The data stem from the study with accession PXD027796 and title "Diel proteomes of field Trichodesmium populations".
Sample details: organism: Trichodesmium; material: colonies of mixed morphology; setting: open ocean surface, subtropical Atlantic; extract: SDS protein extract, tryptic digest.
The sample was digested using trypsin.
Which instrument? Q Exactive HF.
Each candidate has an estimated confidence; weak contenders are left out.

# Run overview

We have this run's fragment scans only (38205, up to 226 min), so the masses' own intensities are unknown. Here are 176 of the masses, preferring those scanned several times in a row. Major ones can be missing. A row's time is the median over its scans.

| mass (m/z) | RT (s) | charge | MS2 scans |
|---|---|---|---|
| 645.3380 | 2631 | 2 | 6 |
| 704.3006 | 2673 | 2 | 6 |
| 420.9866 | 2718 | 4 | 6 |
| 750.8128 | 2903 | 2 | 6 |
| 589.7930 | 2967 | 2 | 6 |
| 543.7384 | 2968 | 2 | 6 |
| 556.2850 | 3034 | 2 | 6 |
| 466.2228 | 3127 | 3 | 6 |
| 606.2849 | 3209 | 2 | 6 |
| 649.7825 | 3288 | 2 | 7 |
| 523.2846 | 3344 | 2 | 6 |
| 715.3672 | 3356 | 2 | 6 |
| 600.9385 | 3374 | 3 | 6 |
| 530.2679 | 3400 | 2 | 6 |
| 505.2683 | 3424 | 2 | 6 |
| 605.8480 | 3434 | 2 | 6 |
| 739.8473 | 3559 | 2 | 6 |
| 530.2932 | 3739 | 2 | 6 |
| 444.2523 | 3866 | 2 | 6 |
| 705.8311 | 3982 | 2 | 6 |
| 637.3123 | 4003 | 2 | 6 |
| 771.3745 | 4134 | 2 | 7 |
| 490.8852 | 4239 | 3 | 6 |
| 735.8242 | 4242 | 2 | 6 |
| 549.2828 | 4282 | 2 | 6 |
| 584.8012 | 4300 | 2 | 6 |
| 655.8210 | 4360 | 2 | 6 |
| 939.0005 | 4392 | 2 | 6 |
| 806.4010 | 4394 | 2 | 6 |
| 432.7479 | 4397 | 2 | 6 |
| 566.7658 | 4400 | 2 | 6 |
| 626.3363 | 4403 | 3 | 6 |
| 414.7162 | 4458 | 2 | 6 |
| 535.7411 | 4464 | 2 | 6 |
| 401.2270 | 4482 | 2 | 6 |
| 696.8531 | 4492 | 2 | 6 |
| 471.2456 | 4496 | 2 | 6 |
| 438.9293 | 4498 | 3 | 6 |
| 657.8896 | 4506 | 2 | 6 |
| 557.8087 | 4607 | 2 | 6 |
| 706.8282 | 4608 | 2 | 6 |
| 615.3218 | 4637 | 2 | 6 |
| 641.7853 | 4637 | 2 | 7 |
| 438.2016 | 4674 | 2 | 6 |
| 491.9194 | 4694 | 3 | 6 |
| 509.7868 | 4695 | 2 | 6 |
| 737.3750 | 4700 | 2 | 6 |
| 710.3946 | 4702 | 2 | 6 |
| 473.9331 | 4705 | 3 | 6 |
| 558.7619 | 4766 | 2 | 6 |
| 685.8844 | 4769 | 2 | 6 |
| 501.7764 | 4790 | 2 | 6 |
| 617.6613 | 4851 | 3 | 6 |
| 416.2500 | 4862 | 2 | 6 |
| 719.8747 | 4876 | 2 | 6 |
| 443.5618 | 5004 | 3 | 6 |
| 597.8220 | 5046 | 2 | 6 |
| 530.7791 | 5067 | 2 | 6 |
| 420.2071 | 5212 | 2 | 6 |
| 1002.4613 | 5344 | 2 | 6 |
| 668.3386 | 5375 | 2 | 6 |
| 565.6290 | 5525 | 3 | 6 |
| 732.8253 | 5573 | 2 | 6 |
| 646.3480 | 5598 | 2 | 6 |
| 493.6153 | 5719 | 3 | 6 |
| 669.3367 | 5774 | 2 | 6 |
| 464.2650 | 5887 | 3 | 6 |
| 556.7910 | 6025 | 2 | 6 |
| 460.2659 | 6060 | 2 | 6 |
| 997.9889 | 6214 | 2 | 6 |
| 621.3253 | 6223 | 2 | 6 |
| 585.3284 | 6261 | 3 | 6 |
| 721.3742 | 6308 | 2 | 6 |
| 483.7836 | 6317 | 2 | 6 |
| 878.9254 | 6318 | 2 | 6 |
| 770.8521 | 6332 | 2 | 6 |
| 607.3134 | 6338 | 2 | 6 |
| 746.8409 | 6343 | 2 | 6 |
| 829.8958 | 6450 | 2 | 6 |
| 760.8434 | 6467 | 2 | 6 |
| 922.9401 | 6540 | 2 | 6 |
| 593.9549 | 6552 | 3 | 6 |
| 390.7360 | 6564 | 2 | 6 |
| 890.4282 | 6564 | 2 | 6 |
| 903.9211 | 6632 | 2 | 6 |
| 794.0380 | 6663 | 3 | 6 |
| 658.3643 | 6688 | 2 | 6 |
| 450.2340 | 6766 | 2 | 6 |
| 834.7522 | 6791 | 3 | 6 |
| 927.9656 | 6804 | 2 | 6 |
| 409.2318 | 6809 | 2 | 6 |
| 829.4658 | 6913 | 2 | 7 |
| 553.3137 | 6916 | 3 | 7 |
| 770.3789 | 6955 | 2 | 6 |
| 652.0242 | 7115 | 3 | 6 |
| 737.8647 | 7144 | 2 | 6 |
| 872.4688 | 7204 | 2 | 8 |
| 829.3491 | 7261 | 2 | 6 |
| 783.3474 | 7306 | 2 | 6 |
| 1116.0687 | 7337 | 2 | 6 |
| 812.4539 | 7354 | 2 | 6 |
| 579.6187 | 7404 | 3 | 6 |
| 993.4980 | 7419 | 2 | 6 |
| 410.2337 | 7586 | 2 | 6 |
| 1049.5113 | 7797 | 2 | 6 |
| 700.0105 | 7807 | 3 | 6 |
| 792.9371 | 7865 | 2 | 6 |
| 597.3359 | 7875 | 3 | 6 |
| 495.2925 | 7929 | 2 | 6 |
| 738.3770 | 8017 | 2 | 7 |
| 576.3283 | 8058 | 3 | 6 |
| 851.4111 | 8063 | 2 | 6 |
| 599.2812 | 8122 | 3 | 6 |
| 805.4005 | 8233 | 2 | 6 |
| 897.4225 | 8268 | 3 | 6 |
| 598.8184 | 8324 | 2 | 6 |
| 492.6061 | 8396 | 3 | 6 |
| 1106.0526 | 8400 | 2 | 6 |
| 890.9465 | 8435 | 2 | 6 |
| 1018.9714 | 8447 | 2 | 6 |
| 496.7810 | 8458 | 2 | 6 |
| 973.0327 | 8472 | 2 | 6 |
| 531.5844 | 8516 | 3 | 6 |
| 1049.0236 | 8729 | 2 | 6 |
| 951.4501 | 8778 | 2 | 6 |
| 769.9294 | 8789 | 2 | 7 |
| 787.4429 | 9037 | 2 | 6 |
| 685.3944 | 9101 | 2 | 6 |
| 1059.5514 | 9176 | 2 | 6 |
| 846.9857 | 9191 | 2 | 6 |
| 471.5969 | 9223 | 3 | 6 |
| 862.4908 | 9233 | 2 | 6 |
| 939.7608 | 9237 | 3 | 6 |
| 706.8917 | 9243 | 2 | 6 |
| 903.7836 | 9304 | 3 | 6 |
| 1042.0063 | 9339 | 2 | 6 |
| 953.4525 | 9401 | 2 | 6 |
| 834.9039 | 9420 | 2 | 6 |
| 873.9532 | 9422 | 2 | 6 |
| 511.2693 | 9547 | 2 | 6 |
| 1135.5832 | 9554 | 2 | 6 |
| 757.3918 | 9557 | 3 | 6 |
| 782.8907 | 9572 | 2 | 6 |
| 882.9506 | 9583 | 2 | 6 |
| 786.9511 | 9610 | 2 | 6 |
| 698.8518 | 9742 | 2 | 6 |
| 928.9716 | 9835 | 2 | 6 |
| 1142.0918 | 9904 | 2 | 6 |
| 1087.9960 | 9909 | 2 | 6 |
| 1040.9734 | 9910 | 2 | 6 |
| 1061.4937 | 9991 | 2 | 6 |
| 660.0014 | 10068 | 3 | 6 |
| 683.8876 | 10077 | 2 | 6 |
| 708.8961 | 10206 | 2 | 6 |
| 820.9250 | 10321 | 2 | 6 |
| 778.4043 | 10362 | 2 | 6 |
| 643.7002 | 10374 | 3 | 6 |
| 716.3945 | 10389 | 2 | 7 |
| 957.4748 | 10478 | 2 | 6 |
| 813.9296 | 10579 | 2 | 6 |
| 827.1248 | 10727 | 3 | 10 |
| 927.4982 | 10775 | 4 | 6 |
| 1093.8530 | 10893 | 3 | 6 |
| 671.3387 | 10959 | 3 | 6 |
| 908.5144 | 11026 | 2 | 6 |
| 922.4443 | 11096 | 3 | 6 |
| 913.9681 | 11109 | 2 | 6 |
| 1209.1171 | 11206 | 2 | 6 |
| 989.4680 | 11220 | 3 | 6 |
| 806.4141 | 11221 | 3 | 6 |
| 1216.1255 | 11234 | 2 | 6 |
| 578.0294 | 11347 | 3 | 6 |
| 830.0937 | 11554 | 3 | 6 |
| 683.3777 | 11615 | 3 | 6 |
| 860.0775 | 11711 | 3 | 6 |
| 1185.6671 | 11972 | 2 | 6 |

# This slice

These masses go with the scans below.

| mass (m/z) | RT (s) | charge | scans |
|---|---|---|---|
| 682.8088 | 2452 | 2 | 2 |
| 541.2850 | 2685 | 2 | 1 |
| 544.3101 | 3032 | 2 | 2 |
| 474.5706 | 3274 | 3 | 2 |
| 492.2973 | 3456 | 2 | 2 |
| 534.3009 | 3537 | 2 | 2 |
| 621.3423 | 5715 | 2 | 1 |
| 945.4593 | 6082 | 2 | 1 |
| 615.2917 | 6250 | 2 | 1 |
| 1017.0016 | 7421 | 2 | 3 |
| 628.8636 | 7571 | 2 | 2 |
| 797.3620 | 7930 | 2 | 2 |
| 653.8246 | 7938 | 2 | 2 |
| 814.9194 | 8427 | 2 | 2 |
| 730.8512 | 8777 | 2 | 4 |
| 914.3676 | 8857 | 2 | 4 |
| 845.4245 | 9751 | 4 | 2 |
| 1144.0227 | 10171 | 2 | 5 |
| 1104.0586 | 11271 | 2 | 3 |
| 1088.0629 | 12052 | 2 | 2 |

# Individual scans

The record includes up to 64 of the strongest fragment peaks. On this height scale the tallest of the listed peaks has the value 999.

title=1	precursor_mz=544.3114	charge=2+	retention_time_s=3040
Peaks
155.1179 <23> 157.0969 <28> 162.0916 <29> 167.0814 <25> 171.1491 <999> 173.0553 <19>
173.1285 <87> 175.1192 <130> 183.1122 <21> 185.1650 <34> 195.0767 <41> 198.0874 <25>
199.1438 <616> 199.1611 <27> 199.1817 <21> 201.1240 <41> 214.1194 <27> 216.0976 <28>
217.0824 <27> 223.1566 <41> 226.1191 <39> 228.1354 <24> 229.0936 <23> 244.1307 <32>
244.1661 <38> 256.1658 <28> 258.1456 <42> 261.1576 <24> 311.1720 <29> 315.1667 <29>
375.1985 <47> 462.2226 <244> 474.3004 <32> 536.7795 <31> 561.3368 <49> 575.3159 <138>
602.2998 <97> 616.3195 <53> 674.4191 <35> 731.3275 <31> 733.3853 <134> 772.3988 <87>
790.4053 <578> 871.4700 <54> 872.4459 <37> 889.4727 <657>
Candidate: VVVGGTLSNNK
Estimated confidence: 0.90
Fragment ions: a2 = 171.1491; y9 = 889.4727; b2 = 199.1438; y8 = 790.4053; y5 = 575.3159; y7 = 733.3853; int. LS-CO = 173.1285; y8-H2O = 772.3988; y9-H2O = 871.4700; y3 = 375.1985; int. LS = 201.1240; y9-NH3 = 872.4459; y2-NH3 = 244.1307; int. LSN = 315.1667; int. VG = 157.0969; int. GGT = 216.0976; int. VVG = 256.1658; int. VGG = 214.1194; int. GGT-H2O = 198.0874; y2 = 261.1576; int. NN = 229.0936; int. LS-H2O = 183.1122

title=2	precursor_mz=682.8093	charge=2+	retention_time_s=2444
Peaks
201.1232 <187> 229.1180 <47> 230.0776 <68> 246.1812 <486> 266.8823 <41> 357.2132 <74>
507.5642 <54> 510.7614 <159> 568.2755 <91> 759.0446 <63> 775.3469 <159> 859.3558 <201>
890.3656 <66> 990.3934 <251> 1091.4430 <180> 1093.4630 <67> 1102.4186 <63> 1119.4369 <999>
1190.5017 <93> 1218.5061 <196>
Candidate: none found

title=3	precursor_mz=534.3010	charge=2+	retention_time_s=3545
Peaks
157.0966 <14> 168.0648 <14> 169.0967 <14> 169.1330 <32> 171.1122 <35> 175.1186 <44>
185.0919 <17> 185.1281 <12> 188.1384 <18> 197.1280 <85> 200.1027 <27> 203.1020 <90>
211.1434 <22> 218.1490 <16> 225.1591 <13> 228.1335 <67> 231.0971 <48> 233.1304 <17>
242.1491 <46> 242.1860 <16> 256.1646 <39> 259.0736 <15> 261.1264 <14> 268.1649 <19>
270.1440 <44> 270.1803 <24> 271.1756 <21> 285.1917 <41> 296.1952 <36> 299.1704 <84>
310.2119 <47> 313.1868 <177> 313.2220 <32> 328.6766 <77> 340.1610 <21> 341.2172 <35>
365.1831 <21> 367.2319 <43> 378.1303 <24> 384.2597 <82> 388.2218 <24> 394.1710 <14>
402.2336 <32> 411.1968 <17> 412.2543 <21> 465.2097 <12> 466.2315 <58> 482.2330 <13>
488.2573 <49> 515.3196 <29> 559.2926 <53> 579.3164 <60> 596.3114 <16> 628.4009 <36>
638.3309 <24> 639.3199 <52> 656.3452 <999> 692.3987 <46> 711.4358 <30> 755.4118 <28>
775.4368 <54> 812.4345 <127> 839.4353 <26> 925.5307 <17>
Candidate: AALGVPAGNAAR
Estimated confidence: 0.99
Fragment ions: y7 = 656.3452; b4 = 313.1868; y9 = 812.4345; int. VP = 197.1280; a5 = 384.2597; y7^2 = 328.6766; y6 = 559.2926; y7-NH3 = 639.3199; y5 = 488.2573; int. ALG = 242.1491; y1 = 175.1186; int. LGVP = 367.2319; a4 = 285.1917; b3 = 256.1646; int. LG = 171.1122; int. ALGV = 341.2172; int. VP-CO = 169.1330; y8 = 755.4118; int. LGV = 270.1803; int. PAGN = 340.1610; b5 = 412.2543; int. VPA = 268.1649; int. PAGNA = 411.1968; int. PA = 169.0967; int. GV = 157.0966; int. PAGNAA = 482.2330; int. AL = 185.1281

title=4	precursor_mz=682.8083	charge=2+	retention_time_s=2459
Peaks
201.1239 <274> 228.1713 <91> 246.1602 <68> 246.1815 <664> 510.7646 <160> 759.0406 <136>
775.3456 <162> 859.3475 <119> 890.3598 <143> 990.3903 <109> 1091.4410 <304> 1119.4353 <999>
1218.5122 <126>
Candidate: unidentified

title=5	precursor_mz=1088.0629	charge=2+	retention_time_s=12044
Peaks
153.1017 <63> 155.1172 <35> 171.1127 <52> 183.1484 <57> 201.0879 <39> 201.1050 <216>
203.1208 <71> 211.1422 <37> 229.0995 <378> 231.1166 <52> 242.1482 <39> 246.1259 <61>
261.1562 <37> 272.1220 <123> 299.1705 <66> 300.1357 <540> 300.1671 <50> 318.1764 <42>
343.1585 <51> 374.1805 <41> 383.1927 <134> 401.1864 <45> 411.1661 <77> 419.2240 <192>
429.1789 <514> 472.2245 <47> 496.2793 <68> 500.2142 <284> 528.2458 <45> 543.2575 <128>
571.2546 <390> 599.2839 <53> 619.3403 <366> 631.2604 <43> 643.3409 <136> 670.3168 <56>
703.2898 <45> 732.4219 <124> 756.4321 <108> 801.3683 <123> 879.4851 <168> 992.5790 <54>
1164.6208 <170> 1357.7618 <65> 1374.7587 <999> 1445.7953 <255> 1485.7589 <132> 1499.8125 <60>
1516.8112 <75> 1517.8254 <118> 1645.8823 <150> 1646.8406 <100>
Candidate: VMPMAEAAPLGDLFITVTGNK
Estimated confidence: 0.99
Fragment ions: y13 = 1374.7587; int. PMA = 300.1357; int. PMAE = 429.1789; int. PMAEAA = 571.2546; int. MP = 229.0995; y6 = 619.3403; int. PMAEA = 500.2142; y14 = 1445.7953; int. MP-CO = 201.1050; y4 = 419.2240; y11 = 1164.6208; y8 = 879.4851; y16 = 1645.8823; int. PLGDLF = 643.3409; int. PLGD = 383.1927; y7 = 732.4219; b8 = 801.3683; int. AEA = 272.1220; y15 M+1 = 1517.8254; y15 = 1516.8112; a2 = 203.1208; int. PLGDL = 496.2793; y15-NH3 = 1499.8125; int. PL-CO = 183.1484; y9 = 992.5790; b2 = 231.1166; int. LG = 171.1127; int. AEAA = 343.1585; y3-H2O = 300.1671; y3 = 318.1764; int. AE = 201.0879; y2 = 261.1562; int. PL = 211.1422

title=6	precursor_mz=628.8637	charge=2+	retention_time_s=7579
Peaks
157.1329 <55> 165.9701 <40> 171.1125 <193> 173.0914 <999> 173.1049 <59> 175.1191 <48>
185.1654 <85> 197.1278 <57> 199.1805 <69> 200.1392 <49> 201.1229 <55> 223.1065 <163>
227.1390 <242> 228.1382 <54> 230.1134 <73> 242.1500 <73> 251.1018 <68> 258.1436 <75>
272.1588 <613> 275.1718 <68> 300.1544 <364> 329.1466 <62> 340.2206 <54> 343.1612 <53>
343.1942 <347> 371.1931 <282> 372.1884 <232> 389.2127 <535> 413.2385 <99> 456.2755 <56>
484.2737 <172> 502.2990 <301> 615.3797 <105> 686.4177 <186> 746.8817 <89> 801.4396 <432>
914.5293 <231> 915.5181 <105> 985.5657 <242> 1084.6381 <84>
Candidate: TAVAIDAIINQK
Estimated confidence: 0.99
Fragment ions: b2 = 173.0914; b3 = 272.1588; y3 = 389.2127; y7 = 801.4396; int. AID = 300.1544; b4 = 343.1942; y4 = 502.2990; int. AIDA = 371.1931; y9 = 985.5657; y3-NH3 = 372.1884; y8 = 914.5293; int. AV = 171.1125; y6 = 686.4177; y9-H2O^2 = 484.2737; y5 = 615.3797; int. IDAI = 413.2385; y10 = 1084.6381; y2-NH3 = 258.1436; int. AVA = 242.1500; y2 = 275.1718; b5 = 456.2755

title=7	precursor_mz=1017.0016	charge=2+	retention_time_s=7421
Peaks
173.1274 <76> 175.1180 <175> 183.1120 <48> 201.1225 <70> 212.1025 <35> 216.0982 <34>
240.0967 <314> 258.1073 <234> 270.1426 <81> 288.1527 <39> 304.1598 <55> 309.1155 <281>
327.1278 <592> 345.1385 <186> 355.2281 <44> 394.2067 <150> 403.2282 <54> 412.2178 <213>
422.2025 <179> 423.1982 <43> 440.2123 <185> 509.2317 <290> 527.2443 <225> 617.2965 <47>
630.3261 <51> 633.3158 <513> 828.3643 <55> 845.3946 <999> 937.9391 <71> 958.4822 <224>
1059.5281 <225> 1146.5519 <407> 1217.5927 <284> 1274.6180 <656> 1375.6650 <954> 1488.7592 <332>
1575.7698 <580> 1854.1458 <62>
Candidate: EQSISITGASTLPDTEVER
Estimated confidence: 0.99
Fragment ions: y7 = 845.3946; y13 = 1375.6650; y12 = 1274.6180; b3-H2O = 327.1278; y15 = 1575.7698; y5 = 633.3158; y10 = 1146.5519; y14 = 1488.7592; b2-H2O = 240.0967; y11 = 1217.5927; b2 = 258.1073; b5-H2O = 527.2443; y9 = 1059.5281; y8 = 958.4822; b3 = 345.1385; b4-H2O = 440.2123; y1 = 175.1180; int. SIS-H2O = 270.1426; int. SI-CO = 173.1274; int. SI = 201.1225; y7-NH3 = 828.3643; y2 = 304.1598; y3 = 403.2282; int. SI-H2O = 183.1120; int. SIS = 288.1527; int. QS = 216.0982

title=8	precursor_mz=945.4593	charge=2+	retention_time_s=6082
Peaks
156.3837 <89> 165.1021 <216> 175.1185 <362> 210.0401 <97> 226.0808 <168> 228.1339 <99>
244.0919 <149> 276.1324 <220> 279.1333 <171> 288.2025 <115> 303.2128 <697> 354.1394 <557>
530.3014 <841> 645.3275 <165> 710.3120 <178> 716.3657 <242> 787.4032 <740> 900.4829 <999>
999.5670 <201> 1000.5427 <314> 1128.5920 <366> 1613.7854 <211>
Candidate: FENENQEVIAADGANLR
Estimated confidence: 0.90
Fragment ions: y9 = 900.4829; y5 = 530.3014; y8 = 787.4032; y11 = 1128.5920; y1 = 175.1185; y7 = 716.3657; y15 = 1613.7854; y10 = 999.5670; int. EN-H2O = 226.0808; y6 = 645.3275; int. EN = 244.0919; y2 = 288.2025; int. NL = 228.1339

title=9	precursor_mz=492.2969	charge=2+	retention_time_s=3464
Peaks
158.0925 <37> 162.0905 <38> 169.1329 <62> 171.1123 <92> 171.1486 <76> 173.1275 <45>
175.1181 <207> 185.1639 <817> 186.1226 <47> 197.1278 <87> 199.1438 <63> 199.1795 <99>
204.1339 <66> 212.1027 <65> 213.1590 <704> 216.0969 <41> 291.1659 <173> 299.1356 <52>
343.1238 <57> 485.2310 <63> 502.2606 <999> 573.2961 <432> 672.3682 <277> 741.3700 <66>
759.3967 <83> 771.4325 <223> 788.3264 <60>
Candidate: VLVVAPNSGK
Estimated confidence: 0.99
Fragment ions: y5 = 502.2606; a2 = 185.1639; b2 = 213.1590; y6 = 573.2961; y7 = 672.3682; y8 = 771.4325; y3 = 291.1659; int. VA = 171.1123; int. VV-CO = 171.1486; y2 = 204.1339; int. PN = 212.1027; int. VV = 199.1438; y5-NH3 = 485.2310; int. PNS = 299.1356; y2-H2O = 186.1226

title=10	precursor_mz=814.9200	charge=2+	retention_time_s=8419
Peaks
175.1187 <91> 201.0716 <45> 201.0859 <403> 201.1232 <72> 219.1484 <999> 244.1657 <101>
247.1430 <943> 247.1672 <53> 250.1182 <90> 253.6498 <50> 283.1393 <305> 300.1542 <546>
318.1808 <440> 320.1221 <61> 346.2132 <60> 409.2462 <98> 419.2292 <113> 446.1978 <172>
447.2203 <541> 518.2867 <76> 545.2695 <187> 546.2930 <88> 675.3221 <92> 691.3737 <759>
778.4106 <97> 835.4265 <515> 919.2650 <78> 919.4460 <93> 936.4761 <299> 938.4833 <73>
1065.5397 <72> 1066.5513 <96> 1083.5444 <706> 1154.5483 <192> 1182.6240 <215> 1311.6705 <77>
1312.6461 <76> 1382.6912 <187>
Candidate: FVAEVFTGSPGQYVK
Estimated confidence: 0.99
Fragment ions: a2 = 219.1484; b2 = 247.1430; y6 = 691.3737; y10 = 1083.5444; int. VAE = 300.1542; b4 = 447.2203; y8 = 835.4265; b3 = 318.1808; int. AE = 201.0859; int. PGQ = 283.1393; y9 = 936.4761; y11 = 1182.6240; int. PGQYV = 545.2695; y13 = 1382.6912; a4 = 419.2292; y3 = 409.2462; y7 = 778.4106; y10-H2O M+1 = 1066.5513; y9-NH3 = 919.4460; b5 = 546.2930; y12 = 1311.6705; y10-H2O = 1065.5397

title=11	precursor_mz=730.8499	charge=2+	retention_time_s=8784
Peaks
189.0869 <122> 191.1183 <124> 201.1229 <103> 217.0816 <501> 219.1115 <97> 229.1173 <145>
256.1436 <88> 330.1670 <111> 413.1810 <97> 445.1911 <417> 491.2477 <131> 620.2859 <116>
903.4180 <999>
Candidate: TDLDLPWEQTDK
Estimated confidence: 0.99
Fragment ions: y7 = 903.4180; b2 = 217.0816; b4 = 445.1911; int. DL = 229.1173; y4 = 491.2477; a2 = 189.0869; y5 = 620.2859; b3 = 330.1670; int. DL-CO = 201.1229; int. PWE = 413.1810

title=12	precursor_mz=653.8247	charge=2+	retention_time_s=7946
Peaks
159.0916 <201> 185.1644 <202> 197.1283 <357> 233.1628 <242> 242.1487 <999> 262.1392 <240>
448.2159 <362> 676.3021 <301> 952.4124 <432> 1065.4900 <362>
Candidate: AAVLFEGGNWDK
Estimated confidence: 0.90
Fragment ions: b3 = 242.1487; y8 = 952.4124; y9 = 1065.4900; y3 = 448.2159; y6 = 676.3021; y2 = 262.1392; W immonium = 159.0916

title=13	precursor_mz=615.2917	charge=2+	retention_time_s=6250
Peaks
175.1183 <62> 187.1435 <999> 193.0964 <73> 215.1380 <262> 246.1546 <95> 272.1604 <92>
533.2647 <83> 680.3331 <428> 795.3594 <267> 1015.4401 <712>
Candidate: TLGYDFGTEAR
Estimated confidence: 0.99
Fragment ions: a2 = 187.1435; y9 = 1015.4401; y6 = 680.3331; y7 = 795.3594; b2 = 215.1380; y2 = 246.1546; b3 = 272.1604; y5 = 533.2647; y1 = 175.1183

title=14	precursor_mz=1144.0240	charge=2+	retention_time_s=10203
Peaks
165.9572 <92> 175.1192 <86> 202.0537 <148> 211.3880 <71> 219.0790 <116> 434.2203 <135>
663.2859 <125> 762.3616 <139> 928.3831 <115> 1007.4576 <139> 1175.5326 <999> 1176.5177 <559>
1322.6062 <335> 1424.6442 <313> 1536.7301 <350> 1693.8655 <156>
Candidate: AM[Oxidation]FNDGVLTFPAMNVNDADTK
Estimated confidence: 0.90
Fragment ions: y11 = 1175.5326; y14 = 1536.7301; y12 = 1322.6062; y7 = 762.3616; y9 = 1007.4576; y4 = 434.2203; y6 = 663.2859; b2 = 219.0790

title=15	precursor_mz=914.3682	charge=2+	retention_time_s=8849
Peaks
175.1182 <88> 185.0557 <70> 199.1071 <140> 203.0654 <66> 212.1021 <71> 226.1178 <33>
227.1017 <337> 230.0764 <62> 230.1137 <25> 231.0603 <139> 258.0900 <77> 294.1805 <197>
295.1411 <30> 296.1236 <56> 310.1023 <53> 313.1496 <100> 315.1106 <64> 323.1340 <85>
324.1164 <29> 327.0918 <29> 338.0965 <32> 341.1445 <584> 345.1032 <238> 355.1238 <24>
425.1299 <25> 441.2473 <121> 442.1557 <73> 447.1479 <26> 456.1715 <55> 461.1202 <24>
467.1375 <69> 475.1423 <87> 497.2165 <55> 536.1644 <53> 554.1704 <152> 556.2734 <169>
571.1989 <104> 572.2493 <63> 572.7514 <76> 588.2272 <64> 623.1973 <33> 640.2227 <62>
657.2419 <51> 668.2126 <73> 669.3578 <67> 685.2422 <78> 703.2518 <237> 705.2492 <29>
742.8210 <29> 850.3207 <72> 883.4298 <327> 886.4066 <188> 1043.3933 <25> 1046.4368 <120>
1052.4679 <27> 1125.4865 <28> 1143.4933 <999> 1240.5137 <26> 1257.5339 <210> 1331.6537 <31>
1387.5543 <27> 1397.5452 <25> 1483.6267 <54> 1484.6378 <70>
Candidate: DDNPENPC[Carbamidomethyl]GC[Carbamidomethyl]IDFFK
Estimated confidence: 0.99
Fragment ions: y9 = 1143.4933; int. NPE = 341.1445; int. PE = 227.1017; b3 = 345.1032; int. PC[Carbamidomethyl]GC[Carbamidomethyl]ID = 703.2518; y10 = 1257.5339; y2 = 294.1805; y7 = 886.4066; y4 = 556.2734; b5-NH3 = 554.1704; int. PE-CO = 199.1071; b2 = 231.0603; y3 = 441.2473; y8 = 1046.4368; b5 = 571.1989; int. PC[Carbamidomethyl]GC[Carbamidomethyl] = 475.1423; int. NPE-H2O = 323.1340; b6 = 685.2422; int. PC[Carbamidomethyl] = 258.0900; y9^2 M+1 = 572.7514; b4 = 442.1557; b6-NH3 = 668.2126; int. NP = 212.1021; y12 M+1 = 1484.6378; y5 = 669.3578; a2 = 203.0654; int. PC[Carbamidomethyl]G = 315.1106; int. PC[Carbamidomethyl]GC[Carbamidomethyl]I = 588.2272; y9^2 = 572.2493; int. DN = 230.0764; int. DNPE = 456.1715; y12 = 1483.6267; a6 = 657.2419; int. FF = 295.1411; b3-H2O = 327.0918; y9-H2O = 1125.4865; y10-NH3 = 1240.5137; b4-NH3 = 425.1299

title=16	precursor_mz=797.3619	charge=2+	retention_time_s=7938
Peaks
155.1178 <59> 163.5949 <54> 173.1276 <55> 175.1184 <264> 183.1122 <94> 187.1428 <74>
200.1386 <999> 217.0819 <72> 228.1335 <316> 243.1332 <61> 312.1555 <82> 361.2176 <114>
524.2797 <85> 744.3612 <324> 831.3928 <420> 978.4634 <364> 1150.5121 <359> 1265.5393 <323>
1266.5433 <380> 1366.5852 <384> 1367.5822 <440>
Candidate: NLTDGDFSGYYSVR
Estimated confidence: 0.99
Fragment ions: a2 = 200.1386; y12 M+1 = 1367.5822; y7 = 831.3928; y12 = 1366.5852; y11 M+1 = 1266.5433; y8 = 978.4634; y10 = 1150.5121; y6 = 744.3612; y11 = 1265.5393; b2 = 228.1335; y1 = 175.1184; y3 = 361.2176; y4 = 524.2797; b3-NH3 = 312.1555; int. TD = 217.0819

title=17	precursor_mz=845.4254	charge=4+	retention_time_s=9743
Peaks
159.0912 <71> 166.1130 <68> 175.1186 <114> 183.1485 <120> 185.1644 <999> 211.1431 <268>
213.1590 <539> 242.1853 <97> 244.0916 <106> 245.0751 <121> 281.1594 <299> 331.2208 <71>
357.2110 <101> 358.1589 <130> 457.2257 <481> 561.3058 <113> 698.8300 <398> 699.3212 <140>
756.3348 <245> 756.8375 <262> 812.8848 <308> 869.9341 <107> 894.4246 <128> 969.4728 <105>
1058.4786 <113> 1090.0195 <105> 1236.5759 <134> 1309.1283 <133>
Candidate: VIEQ[Deamidated]LKPLLDKDDMIIDGGNSLYEDTERR picked at isotope +2
Estimated confidence: 0.50
Could also be: VIEQLKPLLDKDDMIIDGGNSLYEDTERR picked at isotope +3 0.35
Fragment ions, taking the likeliest candidate: a2 = 185.1644; b2 = 213.1590; y12^2 = 698.8300; y14^2 = 812.8848; y4^2 = 281.1594; int. PL = 211.1431; y13^2 M+1 = 756.8375; y13^2 = 756.3348; int. ED = 245.0751; int. PL-CO = 183.1485; y1 = 175.1186; y4 = 561.3058; y25^3 = 969.4728; int. LDK = 357.2110; int. LK = 242.1853; y2 = 331.2208; y2^2 = 166.1130

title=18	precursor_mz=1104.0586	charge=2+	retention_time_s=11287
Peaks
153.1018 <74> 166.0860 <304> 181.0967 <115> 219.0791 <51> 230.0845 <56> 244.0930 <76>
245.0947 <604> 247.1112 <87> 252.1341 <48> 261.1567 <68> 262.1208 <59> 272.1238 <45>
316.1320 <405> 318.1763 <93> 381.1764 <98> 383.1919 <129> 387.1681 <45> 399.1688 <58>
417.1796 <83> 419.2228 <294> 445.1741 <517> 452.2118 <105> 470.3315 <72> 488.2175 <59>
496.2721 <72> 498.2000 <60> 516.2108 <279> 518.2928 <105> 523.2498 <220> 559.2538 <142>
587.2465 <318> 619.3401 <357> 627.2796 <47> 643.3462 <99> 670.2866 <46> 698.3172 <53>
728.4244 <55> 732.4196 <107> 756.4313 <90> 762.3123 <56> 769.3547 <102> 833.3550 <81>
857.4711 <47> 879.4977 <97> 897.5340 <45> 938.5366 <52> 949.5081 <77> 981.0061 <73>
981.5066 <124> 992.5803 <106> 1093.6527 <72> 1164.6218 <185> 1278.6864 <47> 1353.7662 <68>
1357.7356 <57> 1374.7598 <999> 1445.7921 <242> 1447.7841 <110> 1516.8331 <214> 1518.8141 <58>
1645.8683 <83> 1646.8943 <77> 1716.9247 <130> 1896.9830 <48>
Against scan 5, this peptide measures about 31.99 Da heavier. Recurring here: that scan's y7, y8, y9, y11, y13, y14, y15 and y16. Shifted by that mass: that scan's b8 to 833.3550.
Candidate: VM[Oxidation]PM[Oxidation]AEAAPLGDLFITVTGNK
Estimated confidence: 0.99
Fragment ions: y13 = 1374.7598; int. PM[Oxidation]AE = 445.1741; int. PM[Oxidation]A = 316.1320; y6 = 619.3401; int. PM[Oxidation]AEAA = 587.2465; y4 = 419.2228; int. PM[Oxidation]AEA = 516.2108; y14 = 1445.7921; y15 = 1516.8331; y11 = 1164.6218; y17 = 1716.9247; int. PLGD = 383.1919; y19^2 M+1 = 981.5066; y7 = 732.4196; y9 = 992.5803; y5 = 518.2928; b8-CH4SO = 769.3547; int. PLGDLF = 643.3462; y8 = 879.4977; y3 = 318.1763; b2 = 247.1112; y16 = 1645.8683; b8 = 833.3550; y19^2 = 981.0061; int. PLGDL = 496.2721; y2 = 261.1567; y13-NH3 = 1357.7356; b7 = 762.3123; b7-CH4SO = 698.3172; b6-CH4SO = 627.2796; int. AEA = 272.1238

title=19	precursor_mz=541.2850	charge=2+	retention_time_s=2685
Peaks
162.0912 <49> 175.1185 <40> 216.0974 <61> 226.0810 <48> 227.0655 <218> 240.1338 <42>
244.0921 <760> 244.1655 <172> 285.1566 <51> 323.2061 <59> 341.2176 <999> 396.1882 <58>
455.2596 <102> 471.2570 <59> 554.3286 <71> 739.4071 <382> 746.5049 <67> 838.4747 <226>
Candidate: DQVGQVNPPK
Estimated confidence: 0.99
Fragment ions: y3 = 341.2176; b2 = 244.0921; y7 = 739.4071; y8 = 838.4747; b2-NH3 = 227.0655; y2 = 244.1655; y4 = 455.2596; y5 = 554.3286; a2 = 216.0974; y3-H2O = 323.2061; int. QVG = 285.1566; b2-H2O = 226.0810

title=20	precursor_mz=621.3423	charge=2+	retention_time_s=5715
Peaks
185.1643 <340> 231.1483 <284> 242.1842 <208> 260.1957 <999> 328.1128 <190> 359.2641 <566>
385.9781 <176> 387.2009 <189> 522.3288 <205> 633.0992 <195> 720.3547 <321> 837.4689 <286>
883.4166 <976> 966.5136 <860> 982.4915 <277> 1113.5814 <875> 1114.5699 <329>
Candidate: KFESEVYVLK
Estimated confidence: 0.99
Fragment ions: y2 = 260.1957; b7 = 883.4166; y9 = 1113.5814; y8 = 966.5136; y3 = 359.2641; b6 = 720.3547; y7 = 837.4689; b8 = 982.4915; y2-H2O = 242.1842; y4 = 522.3288; b3-H2O = 387.2009

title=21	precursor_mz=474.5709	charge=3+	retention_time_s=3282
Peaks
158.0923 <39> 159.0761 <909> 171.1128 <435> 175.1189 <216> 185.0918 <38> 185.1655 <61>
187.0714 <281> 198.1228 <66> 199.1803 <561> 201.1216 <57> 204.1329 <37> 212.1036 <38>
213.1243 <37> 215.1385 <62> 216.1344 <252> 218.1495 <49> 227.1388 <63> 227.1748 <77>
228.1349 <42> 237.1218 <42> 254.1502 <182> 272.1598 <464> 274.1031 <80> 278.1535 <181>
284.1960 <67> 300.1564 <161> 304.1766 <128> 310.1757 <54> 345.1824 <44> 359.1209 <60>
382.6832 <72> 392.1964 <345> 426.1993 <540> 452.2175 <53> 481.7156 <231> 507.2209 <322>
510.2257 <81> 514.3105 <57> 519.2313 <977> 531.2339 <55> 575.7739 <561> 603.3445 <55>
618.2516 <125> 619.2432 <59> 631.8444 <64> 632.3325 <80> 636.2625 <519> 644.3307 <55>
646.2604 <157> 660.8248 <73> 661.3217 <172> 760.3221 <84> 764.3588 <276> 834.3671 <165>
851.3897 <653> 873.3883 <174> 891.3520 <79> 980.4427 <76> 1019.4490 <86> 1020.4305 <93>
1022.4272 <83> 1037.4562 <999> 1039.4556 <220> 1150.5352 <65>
Candidate: TGLIGESKEDNMK
Estimated confidence: 0.99
Fragment ions: y9 = 1037.4562; y9^2 = 519.2313; b2 = 159.0761; y7 = 851.3897; y10^2 = 575.7739; int. LI-CO = 199.1803; y7^2 = 426.1993; y5 = 636.2625; b3 = 272.1598; int. GL = 171.1128; y3 = 392.1964; y4 = 507.2209; int. GE = 187.0714; y6 = 764.3588; int. SK = 216.1344; y8-H2O^2 = 481.7156; b3-H2O = 254.1502; y2 = 278.1535; y7-NH3 = 834.3671; int. IGE = 300.1564; y5-H2O = 618.2516; y9-NH3 = 1020.4305; y9-H2O = 1019.4490; y9-H2O^2 = 510.2257; int. GES = 274.1031; int. LI = 227.1748; y8 = 980.4427; y12^2 = 660.8248; y6^2 = 382.6832; int. GLI = 284.1960; int. SK-H2O = 198.1228; y10 = 1150.5352; int. EDN = 359.1209; y5-NH3 = 619.2432

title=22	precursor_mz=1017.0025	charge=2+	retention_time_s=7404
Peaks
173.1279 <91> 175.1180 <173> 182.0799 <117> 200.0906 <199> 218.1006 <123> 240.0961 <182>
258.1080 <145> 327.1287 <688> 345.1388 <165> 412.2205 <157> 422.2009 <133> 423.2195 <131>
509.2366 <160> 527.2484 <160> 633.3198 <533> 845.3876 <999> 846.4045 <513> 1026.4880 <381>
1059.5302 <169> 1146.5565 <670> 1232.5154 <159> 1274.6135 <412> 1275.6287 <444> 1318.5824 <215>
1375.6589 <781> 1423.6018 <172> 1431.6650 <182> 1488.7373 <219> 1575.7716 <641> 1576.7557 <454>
Same precursor as scan 7 and at about the same time. Shared peaks include scan 7's y5, y7, y9, y10, y12, y13, y14 and y15.
Candidate: EQSISITGASTLPDTEVER
Estimated confidence: 0.99
Fragment ions: y7 = 845.3876; y13 = 1375.6589; b3-H2O = 327.1287; y10 = 1146.5565; y15 = 1575.7716; y5 = 633.3198; y12 = 1274.6135; y14 = 1488.7373; b2-H2O = 240.0961; y1 = 175.1180; y9 = 1059.5302; b3 = 345.1388; b5-H2O = 527.2484; b2 = 258.1080

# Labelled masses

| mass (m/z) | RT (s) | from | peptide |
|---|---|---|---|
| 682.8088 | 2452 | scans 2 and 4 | unknown |
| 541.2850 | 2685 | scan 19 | DQVGQVNPPK |
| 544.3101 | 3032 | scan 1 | VVVGGTLSNNK |
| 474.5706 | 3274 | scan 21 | TGLIGESKEDNMK |
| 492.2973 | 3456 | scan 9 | VLVVAPNSGK |
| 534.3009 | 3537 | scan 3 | AALGVPAGNAAR |
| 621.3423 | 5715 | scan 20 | KFESEVYVLK |
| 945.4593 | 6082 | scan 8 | FENENQEVIAADGANLR |
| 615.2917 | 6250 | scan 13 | TLGYDFGTEAR |
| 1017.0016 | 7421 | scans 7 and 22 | EQSISITGASTLPDTEVER |
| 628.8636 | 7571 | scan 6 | TAVAIDAIINQK |
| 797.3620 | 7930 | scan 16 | NLTDGDFSGYYSVR |
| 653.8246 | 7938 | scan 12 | AAVLFEGGNWDK |
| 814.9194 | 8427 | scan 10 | FVAEVFTGSPGQYVK |
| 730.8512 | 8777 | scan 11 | TDLDLPWEQTDK |
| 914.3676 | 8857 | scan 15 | DDNPENPC[Carbamidomethyl]GC[Carbamidomethyl]IDFFK |
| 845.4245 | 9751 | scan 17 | VIEQ[Deamidated]LKPLLDKDDMIIDGGNSLYEDTERR picked at isotope +2 (uncertain) |
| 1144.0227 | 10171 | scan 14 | AM[Oxidation]FNDGVLTFPAMNVNDADTK |
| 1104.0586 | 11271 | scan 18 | VM[Oxidation]PM[Oxidation]AEAAPLGDLFITVTGNK |
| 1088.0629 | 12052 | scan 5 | VMPMAEAAPLGDLFITVTGNK |